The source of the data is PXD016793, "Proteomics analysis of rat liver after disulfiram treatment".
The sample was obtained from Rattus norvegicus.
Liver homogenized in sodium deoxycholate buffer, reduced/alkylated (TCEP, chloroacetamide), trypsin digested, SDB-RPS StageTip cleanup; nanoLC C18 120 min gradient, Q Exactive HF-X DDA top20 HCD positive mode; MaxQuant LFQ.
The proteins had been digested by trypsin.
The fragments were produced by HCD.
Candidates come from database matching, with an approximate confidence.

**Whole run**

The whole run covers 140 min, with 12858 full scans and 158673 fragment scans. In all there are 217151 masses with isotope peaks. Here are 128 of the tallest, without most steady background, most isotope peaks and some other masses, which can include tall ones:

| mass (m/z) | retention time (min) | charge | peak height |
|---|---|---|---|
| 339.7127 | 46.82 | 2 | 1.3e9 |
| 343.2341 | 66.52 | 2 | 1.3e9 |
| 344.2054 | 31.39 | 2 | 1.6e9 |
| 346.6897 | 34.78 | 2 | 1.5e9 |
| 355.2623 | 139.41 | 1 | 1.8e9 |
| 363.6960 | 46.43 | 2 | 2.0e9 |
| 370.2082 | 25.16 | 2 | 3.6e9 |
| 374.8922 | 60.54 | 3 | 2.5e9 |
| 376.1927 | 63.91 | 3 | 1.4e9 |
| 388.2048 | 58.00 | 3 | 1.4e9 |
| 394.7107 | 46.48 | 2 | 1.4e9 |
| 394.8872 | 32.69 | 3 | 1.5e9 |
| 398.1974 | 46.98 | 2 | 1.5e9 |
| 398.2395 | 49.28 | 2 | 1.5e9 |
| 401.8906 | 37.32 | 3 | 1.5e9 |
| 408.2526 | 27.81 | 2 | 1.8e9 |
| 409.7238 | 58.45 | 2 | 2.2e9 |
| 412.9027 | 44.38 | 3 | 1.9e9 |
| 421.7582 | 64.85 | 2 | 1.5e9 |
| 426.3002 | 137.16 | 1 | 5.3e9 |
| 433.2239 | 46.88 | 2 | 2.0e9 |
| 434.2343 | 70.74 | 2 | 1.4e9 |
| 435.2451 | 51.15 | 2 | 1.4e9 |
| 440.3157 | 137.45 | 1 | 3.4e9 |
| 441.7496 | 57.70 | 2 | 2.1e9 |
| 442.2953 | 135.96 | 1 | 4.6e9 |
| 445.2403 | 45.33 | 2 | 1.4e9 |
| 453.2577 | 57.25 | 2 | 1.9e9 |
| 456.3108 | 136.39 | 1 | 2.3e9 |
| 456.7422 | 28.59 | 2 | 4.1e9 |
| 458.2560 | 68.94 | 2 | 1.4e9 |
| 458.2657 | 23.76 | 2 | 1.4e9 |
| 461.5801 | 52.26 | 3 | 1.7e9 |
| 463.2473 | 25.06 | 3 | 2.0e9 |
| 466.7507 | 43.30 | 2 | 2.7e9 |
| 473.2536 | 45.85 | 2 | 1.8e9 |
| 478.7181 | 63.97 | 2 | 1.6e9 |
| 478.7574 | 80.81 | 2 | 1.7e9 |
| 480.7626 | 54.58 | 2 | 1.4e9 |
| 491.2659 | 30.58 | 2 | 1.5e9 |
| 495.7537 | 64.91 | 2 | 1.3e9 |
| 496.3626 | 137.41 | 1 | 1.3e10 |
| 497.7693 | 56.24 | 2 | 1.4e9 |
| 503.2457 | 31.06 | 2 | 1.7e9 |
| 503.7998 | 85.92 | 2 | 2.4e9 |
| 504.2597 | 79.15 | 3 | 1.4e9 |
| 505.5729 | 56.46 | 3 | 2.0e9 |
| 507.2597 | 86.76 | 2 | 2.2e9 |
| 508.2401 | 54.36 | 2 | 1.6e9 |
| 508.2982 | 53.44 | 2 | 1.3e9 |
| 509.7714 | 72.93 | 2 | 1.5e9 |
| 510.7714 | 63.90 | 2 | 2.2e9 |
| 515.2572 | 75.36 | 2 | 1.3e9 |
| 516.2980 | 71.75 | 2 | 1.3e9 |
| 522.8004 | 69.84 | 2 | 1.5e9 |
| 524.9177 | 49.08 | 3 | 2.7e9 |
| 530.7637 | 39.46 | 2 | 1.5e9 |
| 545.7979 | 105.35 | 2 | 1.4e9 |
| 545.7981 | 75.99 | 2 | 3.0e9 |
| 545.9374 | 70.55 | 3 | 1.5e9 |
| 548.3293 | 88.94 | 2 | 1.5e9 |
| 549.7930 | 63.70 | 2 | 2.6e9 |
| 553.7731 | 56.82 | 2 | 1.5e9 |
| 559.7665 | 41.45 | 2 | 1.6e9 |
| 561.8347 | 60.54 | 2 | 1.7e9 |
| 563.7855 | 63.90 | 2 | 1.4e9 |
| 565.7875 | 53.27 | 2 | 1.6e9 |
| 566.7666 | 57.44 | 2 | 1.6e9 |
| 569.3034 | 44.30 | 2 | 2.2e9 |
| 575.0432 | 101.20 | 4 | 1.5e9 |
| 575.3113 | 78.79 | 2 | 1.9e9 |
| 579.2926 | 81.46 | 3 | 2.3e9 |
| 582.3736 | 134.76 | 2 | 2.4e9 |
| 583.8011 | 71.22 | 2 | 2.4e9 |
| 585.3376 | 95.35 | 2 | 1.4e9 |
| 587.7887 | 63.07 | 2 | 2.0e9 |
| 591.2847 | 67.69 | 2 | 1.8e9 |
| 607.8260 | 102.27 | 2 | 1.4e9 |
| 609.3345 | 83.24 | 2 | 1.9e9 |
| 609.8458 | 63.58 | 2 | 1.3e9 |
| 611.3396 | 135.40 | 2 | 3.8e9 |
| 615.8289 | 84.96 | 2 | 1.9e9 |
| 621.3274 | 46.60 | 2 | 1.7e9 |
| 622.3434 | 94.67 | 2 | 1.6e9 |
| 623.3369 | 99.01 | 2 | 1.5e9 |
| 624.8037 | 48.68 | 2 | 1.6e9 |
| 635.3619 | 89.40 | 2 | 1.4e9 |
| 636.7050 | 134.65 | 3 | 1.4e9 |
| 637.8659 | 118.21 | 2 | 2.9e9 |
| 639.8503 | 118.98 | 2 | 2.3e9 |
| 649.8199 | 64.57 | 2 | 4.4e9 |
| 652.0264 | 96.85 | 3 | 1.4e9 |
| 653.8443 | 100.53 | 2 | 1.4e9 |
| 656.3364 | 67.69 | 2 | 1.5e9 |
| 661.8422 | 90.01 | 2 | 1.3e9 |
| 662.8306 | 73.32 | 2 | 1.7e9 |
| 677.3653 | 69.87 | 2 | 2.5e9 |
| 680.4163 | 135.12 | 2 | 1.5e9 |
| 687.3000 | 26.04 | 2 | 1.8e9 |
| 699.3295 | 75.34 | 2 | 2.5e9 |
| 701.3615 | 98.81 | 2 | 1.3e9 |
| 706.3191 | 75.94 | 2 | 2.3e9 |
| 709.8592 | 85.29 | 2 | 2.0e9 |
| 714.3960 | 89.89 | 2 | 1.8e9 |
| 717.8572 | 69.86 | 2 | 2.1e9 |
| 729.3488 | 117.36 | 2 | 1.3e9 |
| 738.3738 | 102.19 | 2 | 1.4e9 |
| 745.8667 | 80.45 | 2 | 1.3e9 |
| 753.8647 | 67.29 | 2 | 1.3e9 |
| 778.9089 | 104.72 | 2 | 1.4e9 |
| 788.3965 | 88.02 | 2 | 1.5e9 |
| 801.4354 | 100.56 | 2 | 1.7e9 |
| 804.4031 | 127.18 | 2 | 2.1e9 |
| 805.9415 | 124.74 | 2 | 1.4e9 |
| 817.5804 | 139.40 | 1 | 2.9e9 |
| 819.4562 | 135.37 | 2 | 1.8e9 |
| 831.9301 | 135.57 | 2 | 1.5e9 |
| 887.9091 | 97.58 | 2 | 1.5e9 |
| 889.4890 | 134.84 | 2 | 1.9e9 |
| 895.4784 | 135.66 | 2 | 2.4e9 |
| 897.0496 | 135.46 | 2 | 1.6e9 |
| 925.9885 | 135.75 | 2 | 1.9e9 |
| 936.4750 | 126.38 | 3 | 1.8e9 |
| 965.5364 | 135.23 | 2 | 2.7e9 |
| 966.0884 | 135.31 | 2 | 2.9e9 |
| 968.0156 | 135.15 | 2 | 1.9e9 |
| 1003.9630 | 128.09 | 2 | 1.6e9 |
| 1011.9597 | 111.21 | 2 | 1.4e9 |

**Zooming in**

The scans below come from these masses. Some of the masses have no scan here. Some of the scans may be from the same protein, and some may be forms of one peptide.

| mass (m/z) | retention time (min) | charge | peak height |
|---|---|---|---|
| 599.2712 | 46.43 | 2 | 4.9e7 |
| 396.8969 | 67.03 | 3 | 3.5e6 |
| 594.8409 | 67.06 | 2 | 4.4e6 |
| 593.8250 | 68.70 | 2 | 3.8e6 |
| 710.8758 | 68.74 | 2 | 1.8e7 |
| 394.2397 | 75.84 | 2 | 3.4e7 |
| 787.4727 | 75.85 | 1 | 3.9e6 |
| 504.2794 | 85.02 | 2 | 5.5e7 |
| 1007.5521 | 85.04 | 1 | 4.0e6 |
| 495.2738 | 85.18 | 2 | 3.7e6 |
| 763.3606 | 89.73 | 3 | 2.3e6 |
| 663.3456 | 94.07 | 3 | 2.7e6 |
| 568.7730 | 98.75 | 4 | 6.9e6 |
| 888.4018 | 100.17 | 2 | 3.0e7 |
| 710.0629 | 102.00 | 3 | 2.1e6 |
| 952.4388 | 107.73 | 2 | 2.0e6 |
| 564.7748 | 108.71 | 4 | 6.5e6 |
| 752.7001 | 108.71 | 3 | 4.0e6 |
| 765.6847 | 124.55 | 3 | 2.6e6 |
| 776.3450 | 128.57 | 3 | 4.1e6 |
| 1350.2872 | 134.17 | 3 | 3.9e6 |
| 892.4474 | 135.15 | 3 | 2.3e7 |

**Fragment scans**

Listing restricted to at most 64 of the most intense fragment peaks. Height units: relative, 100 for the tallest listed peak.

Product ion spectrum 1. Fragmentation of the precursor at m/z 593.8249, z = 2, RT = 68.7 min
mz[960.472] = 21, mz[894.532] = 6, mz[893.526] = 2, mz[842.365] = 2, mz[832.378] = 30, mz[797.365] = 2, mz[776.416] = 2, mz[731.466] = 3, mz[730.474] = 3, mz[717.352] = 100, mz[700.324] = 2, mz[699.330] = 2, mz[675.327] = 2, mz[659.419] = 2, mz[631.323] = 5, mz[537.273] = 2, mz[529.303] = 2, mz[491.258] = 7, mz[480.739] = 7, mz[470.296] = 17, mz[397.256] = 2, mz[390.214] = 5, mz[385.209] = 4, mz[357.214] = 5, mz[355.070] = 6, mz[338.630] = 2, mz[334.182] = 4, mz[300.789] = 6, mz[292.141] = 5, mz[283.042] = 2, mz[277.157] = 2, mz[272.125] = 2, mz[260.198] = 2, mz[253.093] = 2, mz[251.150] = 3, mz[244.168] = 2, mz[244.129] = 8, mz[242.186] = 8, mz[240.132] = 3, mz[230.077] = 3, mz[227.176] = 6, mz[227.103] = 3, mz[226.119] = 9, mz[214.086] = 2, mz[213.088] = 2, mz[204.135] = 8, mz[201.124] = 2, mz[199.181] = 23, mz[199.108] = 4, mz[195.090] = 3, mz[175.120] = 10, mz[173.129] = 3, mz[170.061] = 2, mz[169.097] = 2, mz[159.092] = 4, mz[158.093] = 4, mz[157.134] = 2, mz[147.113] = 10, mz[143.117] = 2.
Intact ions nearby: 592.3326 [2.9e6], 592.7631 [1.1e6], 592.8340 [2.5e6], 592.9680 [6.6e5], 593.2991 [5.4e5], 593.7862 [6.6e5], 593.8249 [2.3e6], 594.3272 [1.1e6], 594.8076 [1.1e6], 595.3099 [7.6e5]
What it could be:
1. LLKDPETSQR (prob. 99%)
Protein: Serine hydroxymethyltransferase (Shmt2, A6HQW0)
Annotation: 175.120 [y1], 390.214 [y3], 491.258 [y4], 717.352 [y6], 832.378 [y7], 960.472 [y8], 480.739 [y8 2+], 537.273 [y9 2+], 227.176 [b2], 470.296 [b4], 158.093 [y1-NH3], 699.330 [y6-H2O], 700.324 [y6-NH3], 199.181 [a2], 199.108 [int PE-CO], 213.088 [int DP], 227.103 [int PE], 242.186 [int LK], 244.129 [int KD], 357.214 [int LKD]

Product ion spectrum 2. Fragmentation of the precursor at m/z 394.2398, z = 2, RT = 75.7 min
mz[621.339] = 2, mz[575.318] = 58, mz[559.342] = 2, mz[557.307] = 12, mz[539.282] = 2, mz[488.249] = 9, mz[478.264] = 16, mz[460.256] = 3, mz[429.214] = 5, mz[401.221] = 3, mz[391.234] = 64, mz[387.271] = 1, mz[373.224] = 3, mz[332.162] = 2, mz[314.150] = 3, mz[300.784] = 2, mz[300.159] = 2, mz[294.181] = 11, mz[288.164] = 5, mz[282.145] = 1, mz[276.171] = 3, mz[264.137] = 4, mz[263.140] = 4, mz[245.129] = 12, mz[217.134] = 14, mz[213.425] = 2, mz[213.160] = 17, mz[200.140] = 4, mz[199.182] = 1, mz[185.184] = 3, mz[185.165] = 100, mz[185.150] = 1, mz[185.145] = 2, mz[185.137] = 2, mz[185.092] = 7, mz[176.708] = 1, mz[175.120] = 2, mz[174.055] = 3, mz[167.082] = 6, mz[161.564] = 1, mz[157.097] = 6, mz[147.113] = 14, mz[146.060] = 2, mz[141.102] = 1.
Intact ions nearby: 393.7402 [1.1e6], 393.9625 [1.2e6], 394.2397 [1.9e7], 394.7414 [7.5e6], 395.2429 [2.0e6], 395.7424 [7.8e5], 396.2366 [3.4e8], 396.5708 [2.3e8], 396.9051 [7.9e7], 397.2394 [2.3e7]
What it could be:
1. VIPSPFK (prob. 85%)
Protein: Serine hydroxymethyltransferase (Shmt2, A6HQW0)
Annotation: 147.113 [y1], 294.181 [y2], 391.234 [y3], 478.264 [y4], 575.318 [y5], 288.164 [y5 2+], 213.160 [b2], 276.171 [y2-H2O], 373.224 [y3-H2O], 460.256 [y4-H2O], 557.307 [y5-H2O], 185.165 [a2], 157.097 [int PS-CO], 167.082 [int PS-H2O], 185.092 [int PS], 217.134 [int PF-CO], 245.129 [int PF], 282.145 [int PSP], 314.150 [int SPF-H2O], 332.162 [int SPF], 429.214 [int PSPF]

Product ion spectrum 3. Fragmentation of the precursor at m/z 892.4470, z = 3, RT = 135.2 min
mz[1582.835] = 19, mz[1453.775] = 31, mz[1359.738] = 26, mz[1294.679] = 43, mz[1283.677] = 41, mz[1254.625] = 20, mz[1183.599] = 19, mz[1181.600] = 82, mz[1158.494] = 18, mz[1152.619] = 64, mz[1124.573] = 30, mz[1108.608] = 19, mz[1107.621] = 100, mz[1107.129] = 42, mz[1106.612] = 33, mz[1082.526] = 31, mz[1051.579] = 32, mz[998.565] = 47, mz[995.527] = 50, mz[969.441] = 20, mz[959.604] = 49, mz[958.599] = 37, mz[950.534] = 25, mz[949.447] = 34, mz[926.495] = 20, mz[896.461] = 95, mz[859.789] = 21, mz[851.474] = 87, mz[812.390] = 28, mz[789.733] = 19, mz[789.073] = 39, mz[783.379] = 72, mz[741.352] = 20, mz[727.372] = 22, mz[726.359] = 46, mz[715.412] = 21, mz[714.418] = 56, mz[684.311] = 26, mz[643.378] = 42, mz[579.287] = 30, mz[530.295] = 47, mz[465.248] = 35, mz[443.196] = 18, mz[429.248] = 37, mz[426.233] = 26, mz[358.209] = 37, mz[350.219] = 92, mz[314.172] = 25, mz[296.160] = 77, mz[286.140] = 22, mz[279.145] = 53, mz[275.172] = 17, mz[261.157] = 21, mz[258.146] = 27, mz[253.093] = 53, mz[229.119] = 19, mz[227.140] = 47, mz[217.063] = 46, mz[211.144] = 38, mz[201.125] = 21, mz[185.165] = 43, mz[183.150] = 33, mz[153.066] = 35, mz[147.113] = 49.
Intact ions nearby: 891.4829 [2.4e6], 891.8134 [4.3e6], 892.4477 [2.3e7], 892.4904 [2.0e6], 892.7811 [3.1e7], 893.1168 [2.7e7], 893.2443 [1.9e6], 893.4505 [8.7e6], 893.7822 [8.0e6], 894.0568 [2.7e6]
What it could be:
1. VIHDNFGIM(+15.99)EGLM(+15.99)TTVHAVTTTQK (prob. 90%)
Protein: a variant or close relative of Glyceraldehyde-3-phosphate dehydrogenase (Gapdh, P04797)
Annotation: 147.113 [y1], 275.172 [y2], 350.219 [b3], 465.248 [b4], 579.287 [b5], 726.359 [b6], 783.379 [b7], 896.461 [b8], 258.146 [y2-NH3], 358.209 [y3-H2O], 185.165 [a2]

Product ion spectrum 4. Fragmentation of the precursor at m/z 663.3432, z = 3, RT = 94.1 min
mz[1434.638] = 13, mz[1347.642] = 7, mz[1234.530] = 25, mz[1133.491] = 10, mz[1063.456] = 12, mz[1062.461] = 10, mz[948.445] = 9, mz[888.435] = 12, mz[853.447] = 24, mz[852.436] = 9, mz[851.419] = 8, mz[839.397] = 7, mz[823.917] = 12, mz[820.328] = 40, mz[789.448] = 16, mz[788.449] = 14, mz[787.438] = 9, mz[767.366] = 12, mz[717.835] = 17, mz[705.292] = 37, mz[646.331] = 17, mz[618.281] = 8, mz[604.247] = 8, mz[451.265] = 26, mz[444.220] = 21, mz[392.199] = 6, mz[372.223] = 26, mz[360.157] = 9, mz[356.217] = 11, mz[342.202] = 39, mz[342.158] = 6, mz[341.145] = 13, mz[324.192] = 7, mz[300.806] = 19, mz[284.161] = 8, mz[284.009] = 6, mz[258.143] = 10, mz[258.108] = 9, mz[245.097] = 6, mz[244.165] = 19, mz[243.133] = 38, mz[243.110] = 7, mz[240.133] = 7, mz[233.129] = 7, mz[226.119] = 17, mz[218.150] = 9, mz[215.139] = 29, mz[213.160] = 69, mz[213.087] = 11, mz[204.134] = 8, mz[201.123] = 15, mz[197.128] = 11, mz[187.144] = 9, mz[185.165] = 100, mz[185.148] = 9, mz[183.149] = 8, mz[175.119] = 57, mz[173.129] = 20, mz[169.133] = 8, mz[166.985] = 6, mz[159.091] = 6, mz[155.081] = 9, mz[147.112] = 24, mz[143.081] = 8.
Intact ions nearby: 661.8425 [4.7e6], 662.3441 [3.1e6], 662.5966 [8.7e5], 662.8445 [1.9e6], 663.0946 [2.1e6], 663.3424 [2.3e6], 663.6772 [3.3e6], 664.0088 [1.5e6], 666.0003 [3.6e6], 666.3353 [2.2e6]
What it could be:
1. VLELVSITANKN(+0.98)TC(+57.02)PGDR (prob. 98%)
Protein: Serine hydroxymethyltransferase (Shmt2, A6HQW0)
Annotation: 175.119 [y1], 444.220 [y4], 604.247 [y5], 705.292 [y6], 820.328 [y7], 1062.461 [y9], 1133.491 [y10], 1234.530 [y11], 1347.642 [y12], 1434.638 [y13], 717.835 [y13 2+], 767.366 [y14 2+], 823.917 [y15 2+], 888.435 [y16 2+], 213.160 [b2], 342.202 [b3], 324.192 [b3-H2O], 185.165 [a2], 155.081 [int PG], 173.129 [int SI-CO], 187.144 [int IT-CO], 197.128 [int IT-H2O], 201.123 [int SI], 215.139 [int IT], 243.133 [int LE], 356.217 [int LEL], 1063.456 [y9 13C]

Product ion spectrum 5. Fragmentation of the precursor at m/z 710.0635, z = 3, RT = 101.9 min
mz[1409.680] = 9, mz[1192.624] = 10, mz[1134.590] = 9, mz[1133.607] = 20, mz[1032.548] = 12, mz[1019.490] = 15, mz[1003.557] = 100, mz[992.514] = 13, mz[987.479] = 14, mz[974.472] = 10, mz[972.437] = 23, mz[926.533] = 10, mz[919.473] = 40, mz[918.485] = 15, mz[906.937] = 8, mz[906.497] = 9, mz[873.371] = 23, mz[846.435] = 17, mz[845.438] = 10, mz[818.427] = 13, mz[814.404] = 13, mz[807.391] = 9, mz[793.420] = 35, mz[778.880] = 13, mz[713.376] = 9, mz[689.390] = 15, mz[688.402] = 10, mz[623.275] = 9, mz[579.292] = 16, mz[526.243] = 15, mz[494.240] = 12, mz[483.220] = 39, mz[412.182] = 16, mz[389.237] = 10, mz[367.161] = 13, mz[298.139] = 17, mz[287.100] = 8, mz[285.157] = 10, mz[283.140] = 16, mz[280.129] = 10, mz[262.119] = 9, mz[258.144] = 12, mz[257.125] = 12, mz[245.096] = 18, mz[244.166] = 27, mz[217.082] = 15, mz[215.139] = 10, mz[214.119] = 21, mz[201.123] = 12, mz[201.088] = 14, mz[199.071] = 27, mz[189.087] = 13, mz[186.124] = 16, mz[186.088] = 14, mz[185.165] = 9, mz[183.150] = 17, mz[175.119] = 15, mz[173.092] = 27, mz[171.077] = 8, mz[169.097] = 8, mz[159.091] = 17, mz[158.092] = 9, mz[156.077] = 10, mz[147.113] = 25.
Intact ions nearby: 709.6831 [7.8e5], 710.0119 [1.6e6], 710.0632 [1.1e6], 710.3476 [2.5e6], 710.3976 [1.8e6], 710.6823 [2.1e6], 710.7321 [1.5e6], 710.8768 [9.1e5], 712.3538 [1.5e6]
What it could be:
1. AEN(+0.98)GKLVINGKPITIFQER (prob. 70%)
2. AENGKLVIN(+0.98)GKPITIFQER (prob. 5%)
Protein: Glyceraldehyde-3-phosphate dehydrogenase (Gapdh, P04797), if the peptide is right
Annotation (first sequence): 175.119 [y1], 579.292 [y4], 793.420 [y6], 906.497 [y7], 1003.557 [y8], 201.088 [b2], 713.376 [b7], 158.092 [y1-NH3], 483.220 [b5-H2O], 173.092 [a2], 285.157 [int ING]

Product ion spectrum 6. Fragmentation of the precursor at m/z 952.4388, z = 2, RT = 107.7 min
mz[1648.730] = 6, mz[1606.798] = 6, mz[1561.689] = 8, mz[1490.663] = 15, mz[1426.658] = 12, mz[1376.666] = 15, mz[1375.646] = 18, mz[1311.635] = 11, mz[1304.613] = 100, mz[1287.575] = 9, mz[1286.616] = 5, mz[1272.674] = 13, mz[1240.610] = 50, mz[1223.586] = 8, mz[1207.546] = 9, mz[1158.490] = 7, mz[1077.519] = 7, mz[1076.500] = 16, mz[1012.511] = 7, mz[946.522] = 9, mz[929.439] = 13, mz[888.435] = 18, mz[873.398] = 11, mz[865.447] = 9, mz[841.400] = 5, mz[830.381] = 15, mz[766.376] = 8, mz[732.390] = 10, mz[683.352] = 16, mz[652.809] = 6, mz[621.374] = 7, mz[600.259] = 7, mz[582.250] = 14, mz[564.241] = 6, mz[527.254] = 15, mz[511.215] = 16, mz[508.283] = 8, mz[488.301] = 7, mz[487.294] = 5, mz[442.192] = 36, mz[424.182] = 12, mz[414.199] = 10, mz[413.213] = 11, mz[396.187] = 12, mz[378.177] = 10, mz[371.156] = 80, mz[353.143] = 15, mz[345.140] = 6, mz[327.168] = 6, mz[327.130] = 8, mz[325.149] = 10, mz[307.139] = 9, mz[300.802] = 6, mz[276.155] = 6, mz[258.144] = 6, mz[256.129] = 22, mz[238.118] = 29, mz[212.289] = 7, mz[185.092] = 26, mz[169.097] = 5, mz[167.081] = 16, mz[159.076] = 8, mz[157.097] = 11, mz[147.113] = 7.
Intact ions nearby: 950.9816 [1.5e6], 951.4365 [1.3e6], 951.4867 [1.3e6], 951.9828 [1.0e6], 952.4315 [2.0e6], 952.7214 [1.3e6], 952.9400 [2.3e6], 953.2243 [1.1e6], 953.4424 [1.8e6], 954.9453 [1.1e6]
What it could be:
1. SAPSADAPMFVM(+15.99)GVNHEK (prob. 99%)
Protein: Glyceraldehyde-3-phosphate dehydrogenase (Gapdh, P04797)
Annotation: 147.113 [y1], 276.155 [y2], 413.213 [y3], 527.254 [y4], 683.352 [y6], 830.381 [y7], 929.439 [y8], 1076.500 [y9], 1207.546 [y10], 1304.613 [y11], 652.809 [y11 2+], 1375.646 [y12], 1490.663 [y13], 1561.689 [y14], 1648.730 [y15], 873.398 [y16 2+], 159.076 [b2], 256.129 [b3], 414.199 [b5], 600.259 [b7], 258.144 [y2-H2O], 865.447 [y8-CH4SO], 1240.610 [y11-CH4SO], 1286.616 [y11-H2O], 1287.575 [y11-NH3], 841.400 [y16-CH4SO 2+], 238.118 [b3-H2O], 325.149 [b4-H2O], 396.187 [b5-H2O], 511.215 [b6-H2O], 582.250 [b7-H2O], 157.097 [int GV], 167.081 [int PS-H2O], 169.097 [int AP], 185.092 [int PS], 327.168 [int APSA], 345.140 [int SADA], 371.156 [int PSAD], 442.192 [int PSADA]

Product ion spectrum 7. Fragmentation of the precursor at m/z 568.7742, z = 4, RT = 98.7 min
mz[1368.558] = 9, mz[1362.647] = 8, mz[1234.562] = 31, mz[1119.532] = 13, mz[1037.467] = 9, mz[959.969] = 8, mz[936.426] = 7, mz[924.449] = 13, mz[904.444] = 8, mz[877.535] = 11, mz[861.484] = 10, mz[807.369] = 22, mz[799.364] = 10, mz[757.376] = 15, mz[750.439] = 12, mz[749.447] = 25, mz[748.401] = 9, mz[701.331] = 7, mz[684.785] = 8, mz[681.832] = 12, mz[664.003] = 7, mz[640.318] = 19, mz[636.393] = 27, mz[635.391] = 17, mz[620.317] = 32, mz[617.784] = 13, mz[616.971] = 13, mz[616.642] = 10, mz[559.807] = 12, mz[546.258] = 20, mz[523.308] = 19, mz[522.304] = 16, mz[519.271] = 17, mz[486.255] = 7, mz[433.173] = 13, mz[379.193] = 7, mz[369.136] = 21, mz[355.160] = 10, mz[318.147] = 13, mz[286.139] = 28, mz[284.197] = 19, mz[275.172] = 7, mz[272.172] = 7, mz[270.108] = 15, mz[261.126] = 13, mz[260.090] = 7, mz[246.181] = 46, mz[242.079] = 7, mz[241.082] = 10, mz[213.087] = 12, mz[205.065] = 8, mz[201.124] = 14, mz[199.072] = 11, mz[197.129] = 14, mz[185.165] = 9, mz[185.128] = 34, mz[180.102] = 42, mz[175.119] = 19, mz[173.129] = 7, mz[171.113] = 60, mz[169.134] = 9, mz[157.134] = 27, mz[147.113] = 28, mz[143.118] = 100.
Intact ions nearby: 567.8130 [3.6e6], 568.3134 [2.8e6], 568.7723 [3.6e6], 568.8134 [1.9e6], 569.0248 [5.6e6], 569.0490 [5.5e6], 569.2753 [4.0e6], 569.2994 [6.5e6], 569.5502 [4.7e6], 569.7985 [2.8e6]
What it could be:
1. IM(+15.99)GLDLPDGGHLTHGYMSDVK (prob. 99%)
Protein: Serine hydroxymethyltransferase (Shmt2, A6HQW0)
Annotation: 147.113 [y1], 246.181 [y2], 799.364 [y7], 936.426 [y8], 1037.467 [y9], 701.331 [y13 2+], 807.369 [y15 2+], 261.126 [b2], 318.147 [b3], 546.258 [b5], 197.129 [b2-CH4SO]

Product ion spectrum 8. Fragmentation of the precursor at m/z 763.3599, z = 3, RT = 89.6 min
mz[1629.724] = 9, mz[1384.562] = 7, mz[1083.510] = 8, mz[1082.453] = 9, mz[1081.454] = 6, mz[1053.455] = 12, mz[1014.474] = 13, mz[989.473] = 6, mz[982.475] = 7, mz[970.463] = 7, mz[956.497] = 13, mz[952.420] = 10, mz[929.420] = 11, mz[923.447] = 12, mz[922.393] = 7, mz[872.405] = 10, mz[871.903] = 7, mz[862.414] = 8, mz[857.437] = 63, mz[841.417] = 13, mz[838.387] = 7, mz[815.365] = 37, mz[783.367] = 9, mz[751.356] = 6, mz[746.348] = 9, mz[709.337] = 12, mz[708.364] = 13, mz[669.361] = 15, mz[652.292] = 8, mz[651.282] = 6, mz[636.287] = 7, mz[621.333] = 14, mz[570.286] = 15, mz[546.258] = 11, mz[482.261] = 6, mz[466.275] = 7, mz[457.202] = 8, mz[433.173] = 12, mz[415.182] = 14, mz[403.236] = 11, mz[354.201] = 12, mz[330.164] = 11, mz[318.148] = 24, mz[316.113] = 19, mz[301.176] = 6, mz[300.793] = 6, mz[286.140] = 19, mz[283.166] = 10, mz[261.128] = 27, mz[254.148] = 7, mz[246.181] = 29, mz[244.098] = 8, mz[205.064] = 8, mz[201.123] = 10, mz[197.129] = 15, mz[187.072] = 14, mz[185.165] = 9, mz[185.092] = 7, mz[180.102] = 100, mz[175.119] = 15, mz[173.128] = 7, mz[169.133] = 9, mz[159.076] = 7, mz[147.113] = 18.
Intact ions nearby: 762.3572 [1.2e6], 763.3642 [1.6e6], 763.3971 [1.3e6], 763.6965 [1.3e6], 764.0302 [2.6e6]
Relative to scan 7, this peptide measures about 15.99 Da heavier. Shared peaks include scan 7's b2, b3, b5, y1 and y2. Shifted by that mass, divided by the ion's charge: scan 7's y7 to 815.365, y8 to 952.420, y9 to 1053.455, y13 2+ to 709.337.
What it could be:
1. IM(+15.99)GLDLPDGGHLTHGYM(+15.99)SDVK (prob. 99%)
Protein: Serine hydroxymethyltransferase (Shmt2, A6HQW0)
Annotation: 147.113 [y1], 246.181 [y2], 815.365 [y7], 952.420 [y8], 1053.455 [y9], 709.337 [y13 2+], 1629.724 [y15], 871.903 [y16 2+], 929.420 [y17 2+], 1014.474 [y19 2+], 261.128 [b2], 318.148 [b3], 546.258 [b5], 751.356 [y7-CH4SO], 989.473 [y9-CH4SO], 982.475 [y19-CH4SO 2+], 197.129 [b2-CH4SO], 254.148 [b3-CH4SO], 482.261 [b5-CH4SO], 838.387 [b16-H2O 2+], 286.140 [int GLD], 433.173 [int M(+15.99)GLD], 872.405 [y16 2+ 13C]

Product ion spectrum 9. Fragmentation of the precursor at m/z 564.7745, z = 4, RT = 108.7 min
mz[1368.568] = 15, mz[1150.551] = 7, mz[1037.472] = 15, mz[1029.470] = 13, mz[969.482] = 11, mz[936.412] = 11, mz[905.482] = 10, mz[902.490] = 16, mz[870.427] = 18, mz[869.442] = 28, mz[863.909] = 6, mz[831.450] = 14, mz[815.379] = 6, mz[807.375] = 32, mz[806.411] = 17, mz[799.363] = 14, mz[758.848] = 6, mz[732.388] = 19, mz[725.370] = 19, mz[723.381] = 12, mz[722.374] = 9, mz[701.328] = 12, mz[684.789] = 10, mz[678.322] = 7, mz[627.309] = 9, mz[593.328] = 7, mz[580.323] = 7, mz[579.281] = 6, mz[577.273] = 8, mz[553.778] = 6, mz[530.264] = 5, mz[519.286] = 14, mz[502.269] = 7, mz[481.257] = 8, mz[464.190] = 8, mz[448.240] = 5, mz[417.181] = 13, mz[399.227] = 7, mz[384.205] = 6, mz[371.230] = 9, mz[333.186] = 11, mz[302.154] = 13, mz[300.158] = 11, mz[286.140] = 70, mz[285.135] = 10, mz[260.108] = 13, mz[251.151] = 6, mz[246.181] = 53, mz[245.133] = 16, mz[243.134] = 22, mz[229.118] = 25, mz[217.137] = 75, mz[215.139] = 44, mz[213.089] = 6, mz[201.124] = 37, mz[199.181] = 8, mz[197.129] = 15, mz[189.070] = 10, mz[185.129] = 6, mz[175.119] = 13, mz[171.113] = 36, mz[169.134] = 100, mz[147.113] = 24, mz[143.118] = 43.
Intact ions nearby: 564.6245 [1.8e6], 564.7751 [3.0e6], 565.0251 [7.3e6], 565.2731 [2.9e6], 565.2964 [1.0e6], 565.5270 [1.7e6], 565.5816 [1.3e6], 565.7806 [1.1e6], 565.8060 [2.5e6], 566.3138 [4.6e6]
Against scan 7, this peptide measures about 16.00 Da lighter. The peaks in common include that scan's y1, y2, y7, y8, y9, y13 2+ and y15 2+. Shifted by that mass: scan 7's b2 to 245.133, b3 to 302.154, b5 to 530.264.
What it could be:
1. IMGLDLPDGGHLTHGYMSDVK (prob. 99%)
Protein: Serine hydroxymethyltransferase (Shmt2, A6HQW0)
Annotation: 147.113 [y1], 246.181 [y2], 448.240 [y4], 579.281 [y5], 799.363 [y7], 936.412 [y8], 1037.472 [y9], 1150.551 [y10], 701.328 [y13 2+], 758.848 [y14 2+], 807.375 [y15 2+], 863.909 [y16 2+], 245.133 [b2], 302.154 [b3], 530.264 [b5], 969.482 [b10], 553.778 [b11 2+], 217.137 [a2], 502.269 [a5], 286.140 [int GLD], 399.227 [int GLDL], 417.181 [int MGLD], 464.190 [int PDGGH], 577.273 [int PDGGHL]

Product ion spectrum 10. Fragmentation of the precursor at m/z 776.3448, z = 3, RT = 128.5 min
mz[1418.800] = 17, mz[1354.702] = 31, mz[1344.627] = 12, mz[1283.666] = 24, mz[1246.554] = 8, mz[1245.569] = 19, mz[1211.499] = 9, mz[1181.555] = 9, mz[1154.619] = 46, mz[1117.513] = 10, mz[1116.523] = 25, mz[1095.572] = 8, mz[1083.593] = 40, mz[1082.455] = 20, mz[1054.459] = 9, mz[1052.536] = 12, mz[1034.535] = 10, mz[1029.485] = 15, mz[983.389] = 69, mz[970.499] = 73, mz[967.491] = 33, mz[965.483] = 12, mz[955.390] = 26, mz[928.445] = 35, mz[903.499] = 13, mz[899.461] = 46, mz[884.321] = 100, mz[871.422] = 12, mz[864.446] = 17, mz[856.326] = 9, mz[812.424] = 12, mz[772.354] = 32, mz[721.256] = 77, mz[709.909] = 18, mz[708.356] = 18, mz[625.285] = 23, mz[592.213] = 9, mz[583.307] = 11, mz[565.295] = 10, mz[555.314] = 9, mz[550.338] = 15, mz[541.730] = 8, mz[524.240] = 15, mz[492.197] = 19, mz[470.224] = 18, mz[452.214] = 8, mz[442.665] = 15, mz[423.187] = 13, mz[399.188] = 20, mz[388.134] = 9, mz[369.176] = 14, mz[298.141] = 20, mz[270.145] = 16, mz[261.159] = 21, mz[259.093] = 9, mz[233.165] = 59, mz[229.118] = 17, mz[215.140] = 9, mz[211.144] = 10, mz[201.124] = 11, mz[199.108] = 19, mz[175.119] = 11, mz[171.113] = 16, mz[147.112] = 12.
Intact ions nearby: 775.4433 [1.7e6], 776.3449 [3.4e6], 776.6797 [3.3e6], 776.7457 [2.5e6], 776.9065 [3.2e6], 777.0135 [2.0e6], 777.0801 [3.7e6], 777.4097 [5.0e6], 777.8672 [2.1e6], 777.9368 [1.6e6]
What it could be:
1. RGDAGAEYM(+31.99)VESTGVFTTM(+15.99)EK (prob. 60%)
2. RGDAGAEYVM(+31.99)ESTGVFTTM(+15.99)EK (prob. 15%)
Annotation (first sequence): 147.112 [y1], 423.187 [y3], 524.240 [y4], 625.285 [y5], 772.354 [y6], 871.422 [y7], 928.445 [y8], 1029.485 [y9], 1116.523 [y10], 1245.569 [y11], 1344.627 [y12], 983.389 [b9], 492.197 [b9 2+], 1082.455 [b10], 541.730 [b10 2+], 1211.499 [b11], 708.356 [y6-CH4SO], 864.446 [y8-CH4SO], 955.390 [a9], 1054.459 [a10]

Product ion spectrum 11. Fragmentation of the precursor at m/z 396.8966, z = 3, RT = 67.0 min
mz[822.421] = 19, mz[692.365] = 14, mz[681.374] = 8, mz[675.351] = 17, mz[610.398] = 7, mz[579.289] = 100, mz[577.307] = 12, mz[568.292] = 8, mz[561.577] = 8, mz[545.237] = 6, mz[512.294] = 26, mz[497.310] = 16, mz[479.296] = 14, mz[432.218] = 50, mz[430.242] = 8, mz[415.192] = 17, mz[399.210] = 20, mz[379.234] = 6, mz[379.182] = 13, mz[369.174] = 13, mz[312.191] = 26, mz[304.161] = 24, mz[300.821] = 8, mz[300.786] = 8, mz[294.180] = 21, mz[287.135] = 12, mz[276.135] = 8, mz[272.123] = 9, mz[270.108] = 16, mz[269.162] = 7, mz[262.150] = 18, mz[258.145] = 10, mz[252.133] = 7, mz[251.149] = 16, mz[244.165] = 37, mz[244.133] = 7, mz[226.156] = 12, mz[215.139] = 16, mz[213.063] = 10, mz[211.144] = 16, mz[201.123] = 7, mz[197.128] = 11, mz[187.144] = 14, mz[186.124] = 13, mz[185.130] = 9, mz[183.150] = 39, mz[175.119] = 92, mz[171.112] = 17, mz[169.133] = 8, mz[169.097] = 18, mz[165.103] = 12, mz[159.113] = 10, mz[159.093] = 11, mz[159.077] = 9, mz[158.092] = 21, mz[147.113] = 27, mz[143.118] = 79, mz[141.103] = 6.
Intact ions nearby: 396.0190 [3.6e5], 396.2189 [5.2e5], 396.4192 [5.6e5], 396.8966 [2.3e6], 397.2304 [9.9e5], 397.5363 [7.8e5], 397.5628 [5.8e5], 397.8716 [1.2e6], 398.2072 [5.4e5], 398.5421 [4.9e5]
What it could be:
1. GKPITIFQER (prob. 99%)
Protein: Glyceraldehyde-3-phosphate dehydrogenase (Gapdh, P04797)
Annotation: 175.119 [y1], 304.161 [y2], 432.218 [y3], 579.289 [y4], 692.365 [y5], 186.124 [b2], 497.310 [b5], 610.398 [b6], 379.234 [b7 2+], 158.092 [y1-NH3], 287.135 [y2-NH3], 415.192 [y3-NH3], 675.351 [y5-NH3], 169.097 [b2-NH3], 479.296 [b5-H2O], 294.180 [int PIT-H2O], 312.191 [int PIT]

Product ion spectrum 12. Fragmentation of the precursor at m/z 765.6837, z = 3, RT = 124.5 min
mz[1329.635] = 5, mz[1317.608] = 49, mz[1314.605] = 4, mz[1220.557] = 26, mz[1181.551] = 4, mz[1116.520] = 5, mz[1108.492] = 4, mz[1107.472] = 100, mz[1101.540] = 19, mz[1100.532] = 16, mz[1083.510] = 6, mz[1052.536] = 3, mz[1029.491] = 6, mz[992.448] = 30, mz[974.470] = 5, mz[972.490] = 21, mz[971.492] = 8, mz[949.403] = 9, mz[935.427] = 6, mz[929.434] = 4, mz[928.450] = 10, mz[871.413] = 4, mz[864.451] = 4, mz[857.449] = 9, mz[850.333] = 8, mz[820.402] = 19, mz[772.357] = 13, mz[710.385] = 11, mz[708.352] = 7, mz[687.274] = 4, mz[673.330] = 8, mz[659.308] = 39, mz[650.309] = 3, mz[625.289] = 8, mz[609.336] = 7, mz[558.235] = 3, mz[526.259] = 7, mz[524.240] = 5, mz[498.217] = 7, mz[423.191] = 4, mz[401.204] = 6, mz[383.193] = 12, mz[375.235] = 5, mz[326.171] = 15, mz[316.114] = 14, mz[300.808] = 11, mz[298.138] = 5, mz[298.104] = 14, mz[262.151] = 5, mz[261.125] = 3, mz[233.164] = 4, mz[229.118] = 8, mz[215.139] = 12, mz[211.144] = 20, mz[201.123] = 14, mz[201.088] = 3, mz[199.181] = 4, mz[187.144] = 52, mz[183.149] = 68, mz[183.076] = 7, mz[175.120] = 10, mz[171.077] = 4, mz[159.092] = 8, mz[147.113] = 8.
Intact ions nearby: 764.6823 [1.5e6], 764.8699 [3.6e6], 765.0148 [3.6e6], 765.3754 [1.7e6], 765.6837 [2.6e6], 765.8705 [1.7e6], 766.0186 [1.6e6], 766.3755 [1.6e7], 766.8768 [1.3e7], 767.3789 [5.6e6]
What it could be:
1. RGDAGAEYVMESTGVFTTM(+15.99)EK (prob. 90%)
Protein: a variant or close relative of Glyceraldehyde-3-phosphate dehydrogenase (Gapdh, P04797)
Annotation: 147.113 [y1], 423.191 [y3], 524.240 [y4], 625.289 [y5], 772.357 [y6], 871.413 [y7], 928.450 [y8], 1029.491 [y9], 1116.520 [y10], 864.451 [y8-CH4SO]
Probably co-isolated: TIPIDGDFFSYTR/2 at m/z 766.37, with 175.120 [y1], 215.139 [b2], 526.259 [y4], 673.330 [y5], 820.402 [y6], 935.427 [y7], 992.448 [y8], 1107.472 [y9], 1220.557 [y10], 1317.608 [y11]

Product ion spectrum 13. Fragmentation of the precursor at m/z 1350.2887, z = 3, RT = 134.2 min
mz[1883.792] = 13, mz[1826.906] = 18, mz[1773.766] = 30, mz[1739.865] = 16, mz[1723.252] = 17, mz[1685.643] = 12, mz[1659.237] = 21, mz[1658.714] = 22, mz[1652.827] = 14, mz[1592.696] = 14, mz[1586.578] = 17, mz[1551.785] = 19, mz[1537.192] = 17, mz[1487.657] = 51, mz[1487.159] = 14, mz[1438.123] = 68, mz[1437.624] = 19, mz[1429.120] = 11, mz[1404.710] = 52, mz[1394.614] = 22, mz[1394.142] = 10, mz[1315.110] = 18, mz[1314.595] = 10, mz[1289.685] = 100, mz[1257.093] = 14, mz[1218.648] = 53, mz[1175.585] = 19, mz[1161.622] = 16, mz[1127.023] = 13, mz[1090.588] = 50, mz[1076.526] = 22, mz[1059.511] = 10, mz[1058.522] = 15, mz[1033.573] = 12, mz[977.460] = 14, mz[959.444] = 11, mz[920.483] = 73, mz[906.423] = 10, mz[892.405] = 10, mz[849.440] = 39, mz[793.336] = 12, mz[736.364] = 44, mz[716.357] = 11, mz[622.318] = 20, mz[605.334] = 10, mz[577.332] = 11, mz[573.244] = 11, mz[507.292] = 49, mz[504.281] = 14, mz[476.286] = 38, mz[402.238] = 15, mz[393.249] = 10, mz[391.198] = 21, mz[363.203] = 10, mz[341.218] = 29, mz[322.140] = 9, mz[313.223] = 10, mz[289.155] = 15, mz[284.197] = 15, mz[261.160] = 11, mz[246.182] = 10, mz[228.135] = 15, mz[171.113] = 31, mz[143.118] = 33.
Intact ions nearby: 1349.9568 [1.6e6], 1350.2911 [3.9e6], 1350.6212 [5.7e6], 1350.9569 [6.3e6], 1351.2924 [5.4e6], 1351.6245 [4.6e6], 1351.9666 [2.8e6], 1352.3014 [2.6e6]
What it could be:
1. GILGYTEDQVVSCDFNSNSYSSTFDAGASIALNDNFVK (prob. 90%)
Protein: a variant or close relative of Glyceraldehyde-3-phosphate dehydrogenase (Gapdh, P04797)
Annotation: 246.182 [y2], 393.249 [y3], 507.292 [y4], 622.318 [y5], 736.364 [y6], 849.440 [y7], 920.483 [y8], 1033.573 [y9], 1437.624 [y27 2+], 1487.159 [y28 2+], 171.113 [b2], 284.197 [b3], 341.218 [b4], 504.281 [b5], 605.334 [b6], 977.460 [b9], 1076.526 [b10], 1175.585 [b11], 1429.120 [y27-NH3 2+], 716.357 [b7-H2O], 959.444 [b9-H2O], 1058.522 [b10-H2O], 1059.511 [b10-NH3], 143.118 [a2], 313.223 [a4], 476.286 [a5], 577.332 [a6], 322.140 [int GYT]

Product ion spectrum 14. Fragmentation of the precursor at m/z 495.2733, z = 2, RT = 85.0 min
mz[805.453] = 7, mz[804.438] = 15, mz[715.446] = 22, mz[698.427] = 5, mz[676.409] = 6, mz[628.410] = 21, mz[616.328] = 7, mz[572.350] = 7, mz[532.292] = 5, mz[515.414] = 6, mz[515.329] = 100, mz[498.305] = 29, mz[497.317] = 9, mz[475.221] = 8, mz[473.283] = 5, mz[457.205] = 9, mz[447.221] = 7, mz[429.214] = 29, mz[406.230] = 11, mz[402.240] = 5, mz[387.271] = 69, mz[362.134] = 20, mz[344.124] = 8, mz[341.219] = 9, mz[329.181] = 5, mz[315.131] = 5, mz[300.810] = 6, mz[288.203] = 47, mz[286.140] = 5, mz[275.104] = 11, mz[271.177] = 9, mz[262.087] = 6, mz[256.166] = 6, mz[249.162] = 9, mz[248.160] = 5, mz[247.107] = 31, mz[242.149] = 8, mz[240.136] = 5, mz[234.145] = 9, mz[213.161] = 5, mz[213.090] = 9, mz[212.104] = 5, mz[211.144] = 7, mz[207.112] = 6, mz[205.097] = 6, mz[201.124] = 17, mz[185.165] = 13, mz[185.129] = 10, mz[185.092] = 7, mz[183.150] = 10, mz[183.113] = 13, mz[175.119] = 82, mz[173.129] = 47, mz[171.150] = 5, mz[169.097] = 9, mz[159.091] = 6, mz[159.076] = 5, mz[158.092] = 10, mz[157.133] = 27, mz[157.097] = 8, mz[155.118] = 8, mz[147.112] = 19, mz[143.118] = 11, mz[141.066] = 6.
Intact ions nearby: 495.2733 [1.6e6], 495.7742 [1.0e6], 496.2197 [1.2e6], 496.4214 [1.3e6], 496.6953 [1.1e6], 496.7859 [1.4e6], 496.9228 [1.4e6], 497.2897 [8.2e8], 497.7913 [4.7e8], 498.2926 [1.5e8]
What it could be:
1. (-18.01)-EYSLQVLR (prob. 75%)
Protein: Serine hydroxymethyltransferase (Shmt2, A6HQW0), if the peptide is right
Annotation: 175.119 [y1], 288.203 [y2], 387.271 [y3], 515.329 [y4], 628.410 [y5], 715.446 [y6], 275.104 [b2], 362.134 [b3], 475.221 [b4], 158.092 [y1-NH3], 271.177 [y2-NH3], 497.317 [y4-H2O], 498.305 [y4-NH3], 344.124 [b3-H2O], 457.205 [b4-H2O], 247.107 [a2], 447.221 [a4], 173.129 [int SL-CO], 183.113 [int SL-H2O], 185.165 [int VL-CO], 201.124 [int SL], 213.161 [int VL], 242.149 [int LQ], 329.181 [int SLQ], 341.219 [int LQV]

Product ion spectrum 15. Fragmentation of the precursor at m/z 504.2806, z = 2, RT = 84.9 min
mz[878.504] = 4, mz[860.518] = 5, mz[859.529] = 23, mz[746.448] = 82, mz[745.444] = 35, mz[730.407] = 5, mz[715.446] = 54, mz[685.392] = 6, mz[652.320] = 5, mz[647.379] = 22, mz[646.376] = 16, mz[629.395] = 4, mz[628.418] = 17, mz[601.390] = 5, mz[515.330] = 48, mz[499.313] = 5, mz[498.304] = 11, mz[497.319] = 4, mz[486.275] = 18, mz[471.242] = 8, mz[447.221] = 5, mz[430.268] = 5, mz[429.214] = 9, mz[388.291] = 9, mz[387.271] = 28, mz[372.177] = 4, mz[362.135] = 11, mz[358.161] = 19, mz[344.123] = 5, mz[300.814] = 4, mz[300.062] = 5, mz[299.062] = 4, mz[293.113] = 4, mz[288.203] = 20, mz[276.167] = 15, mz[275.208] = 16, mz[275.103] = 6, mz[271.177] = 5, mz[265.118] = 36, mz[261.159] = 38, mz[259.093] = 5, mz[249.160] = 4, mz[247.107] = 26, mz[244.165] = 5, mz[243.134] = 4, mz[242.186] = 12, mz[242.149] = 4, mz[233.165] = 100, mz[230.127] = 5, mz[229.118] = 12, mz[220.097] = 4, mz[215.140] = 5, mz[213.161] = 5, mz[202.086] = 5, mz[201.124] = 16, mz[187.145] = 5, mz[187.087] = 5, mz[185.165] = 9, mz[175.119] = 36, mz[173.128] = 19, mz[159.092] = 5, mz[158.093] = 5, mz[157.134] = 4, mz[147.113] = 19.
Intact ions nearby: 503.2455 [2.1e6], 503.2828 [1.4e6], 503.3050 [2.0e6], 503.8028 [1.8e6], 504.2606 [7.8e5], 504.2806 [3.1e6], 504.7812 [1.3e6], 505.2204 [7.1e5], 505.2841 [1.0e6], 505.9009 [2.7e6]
What it could be:
1. EYSLQVLR (prob. 99%)
Protein: Serine hydroxymethyltransferase (Shmt2, A6HQW0)
Annotation: 175.119 [y1], 288.203 [y2], 387.271 [y3], 515.330 [y4], 628.418 [y5], 715.446 [y6], 878.504 [y7], 293.113 [b2], 158.093 [y1-NH3], 271.177 [y2-NH3], 497.319 [y4-H2O], 498.304 [y4-NH3], 275.103 [b2-H2O], 362.135 [b3-H2O], 265.118 [a2]

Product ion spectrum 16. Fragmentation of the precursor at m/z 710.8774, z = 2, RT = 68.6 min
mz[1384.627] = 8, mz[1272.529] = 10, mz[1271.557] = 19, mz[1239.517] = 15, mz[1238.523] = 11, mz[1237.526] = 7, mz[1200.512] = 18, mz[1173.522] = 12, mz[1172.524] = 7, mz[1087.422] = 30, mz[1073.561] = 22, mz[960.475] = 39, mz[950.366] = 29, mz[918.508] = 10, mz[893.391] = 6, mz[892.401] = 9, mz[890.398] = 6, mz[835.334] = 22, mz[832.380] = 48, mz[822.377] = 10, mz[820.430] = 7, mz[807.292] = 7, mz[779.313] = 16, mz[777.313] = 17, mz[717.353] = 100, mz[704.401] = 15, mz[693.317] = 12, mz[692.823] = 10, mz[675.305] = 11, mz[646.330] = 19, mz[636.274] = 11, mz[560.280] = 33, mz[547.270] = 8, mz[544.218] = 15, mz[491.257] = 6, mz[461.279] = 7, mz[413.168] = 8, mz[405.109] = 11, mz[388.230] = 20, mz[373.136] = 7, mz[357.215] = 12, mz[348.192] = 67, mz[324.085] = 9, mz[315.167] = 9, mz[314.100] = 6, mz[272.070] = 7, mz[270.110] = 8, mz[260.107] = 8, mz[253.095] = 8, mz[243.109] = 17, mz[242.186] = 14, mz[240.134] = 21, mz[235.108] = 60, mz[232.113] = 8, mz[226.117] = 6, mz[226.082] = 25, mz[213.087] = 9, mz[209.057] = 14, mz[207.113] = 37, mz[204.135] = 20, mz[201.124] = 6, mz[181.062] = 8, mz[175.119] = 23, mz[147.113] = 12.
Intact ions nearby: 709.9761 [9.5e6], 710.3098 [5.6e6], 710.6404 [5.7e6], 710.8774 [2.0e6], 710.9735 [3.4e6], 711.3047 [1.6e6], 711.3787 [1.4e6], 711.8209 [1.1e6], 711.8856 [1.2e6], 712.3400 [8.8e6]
Relative to scan 1, the neutral mass is about 234.11 Da heavier. Shared peaks include that scan's y1, y4, y6, y7 and y8. Moved by the same mass: scan 1's b2 to 461.279 (b4 here), b4 to 704.401 (b6 here).
What it could be:
1. SFLLKDPETSQR (prob. 99%)
Protein: Serine hydroxymethyltransferase (Shmt2, A6HQW0)
Annotation: 175.119 [y1], 491.257 [y4], 717.353 [y6], 832.380 [y7], 960.475 [y8], 1073.561 [y9], 235.108 [b2], 348.192 [b3], 461.279 [b4], 704.401 [b6], 207.113 [a2], 357.215 [int LKD]

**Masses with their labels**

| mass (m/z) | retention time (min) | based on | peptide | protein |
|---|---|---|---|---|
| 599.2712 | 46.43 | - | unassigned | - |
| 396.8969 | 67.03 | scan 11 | GKPITIFQER | Gapdh |
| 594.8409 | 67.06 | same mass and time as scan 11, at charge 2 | GKPITIFQER | Gapdh |
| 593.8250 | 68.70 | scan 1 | LLKDPETSQR | Shmt2 |
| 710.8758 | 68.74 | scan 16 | SFLLKDPETSQR | Shmt2 |
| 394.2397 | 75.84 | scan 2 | VIPSPFK | Shmt2 |
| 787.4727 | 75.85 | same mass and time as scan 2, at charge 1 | VIPSPFK | Shmt2 |
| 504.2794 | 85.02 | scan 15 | EYSLQVLR | Shmt2 |
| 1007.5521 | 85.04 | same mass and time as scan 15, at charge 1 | EYSLQVLR | Shmt2 |
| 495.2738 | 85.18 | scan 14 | (-18.01)-EYSLQVLR (uncertain) | Shmt2, if the peptide is right |
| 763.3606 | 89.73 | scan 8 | IM(+15.99)GLDLPDGGHLTHGYM(+15.99)SDVK | Shmt2 |
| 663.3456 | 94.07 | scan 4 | VLELVSITANKN(+0.98)TC(+57.02)PGDR | Shmt2 |
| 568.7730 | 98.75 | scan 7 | IM(+15.99)GLDLPDGGHLTHGYMSDVK | Shmt2 |
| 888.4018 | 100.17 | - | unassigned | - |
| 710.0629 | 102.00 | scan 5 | AEN(+0.98)GKLVINGKPITIFQER (uncertain) | Gapdh, if the peptide is right |
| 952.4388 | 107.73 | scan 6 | SAPSADAPMFVM(+15.99)GVNHEK | Gapdh |
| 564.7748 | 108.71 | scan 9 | IMGLDLPDGGHLTHGYMSDVK | Shmt2 |
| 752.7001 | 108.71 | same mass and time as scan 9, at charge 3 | IMGLDLPDGGHLTHGYMSDVK | Shmt2 |
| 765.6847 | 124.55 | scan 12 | RGDAGAEYVMESTGVFTTM(+15.99)EK | a variant or close relative of Gapdh |
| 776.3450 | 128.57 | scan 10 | RGDAGAEYM(+31.99)VESTGVFTTM(+15.99)EK (uncertain) | - |
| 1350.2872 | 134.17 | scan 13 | GILGYTEDQVVSCDFNSNSYSSTFDAGASIALNDNFVK | a variant or close relative of Gapdh |
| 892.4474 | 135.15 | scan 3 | VIHDNFGIM(+15.99)EGLM(+15.99)TTVHAVTTTQK | a variant or close relative of Gapdh |

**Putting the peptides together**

- Scans 1, 2, 4, 7, 8, 9, 15 and 16: 6 peptides of Serine hydroxymethyltransferase (Shmt2, A6HQW0). These scans cover residues 161-181, 263-269, 349-356, 399-416 and 487-498 of its 521 residues. Scan 14 may belong here too.
- Scans 3, 6, 11, 12 and 13: 5 peptides of Glyceraldehyde-3-phosphate dehydrogenase (Gapdh, P04797) or of its close relatives. Scan 5 may belong here too.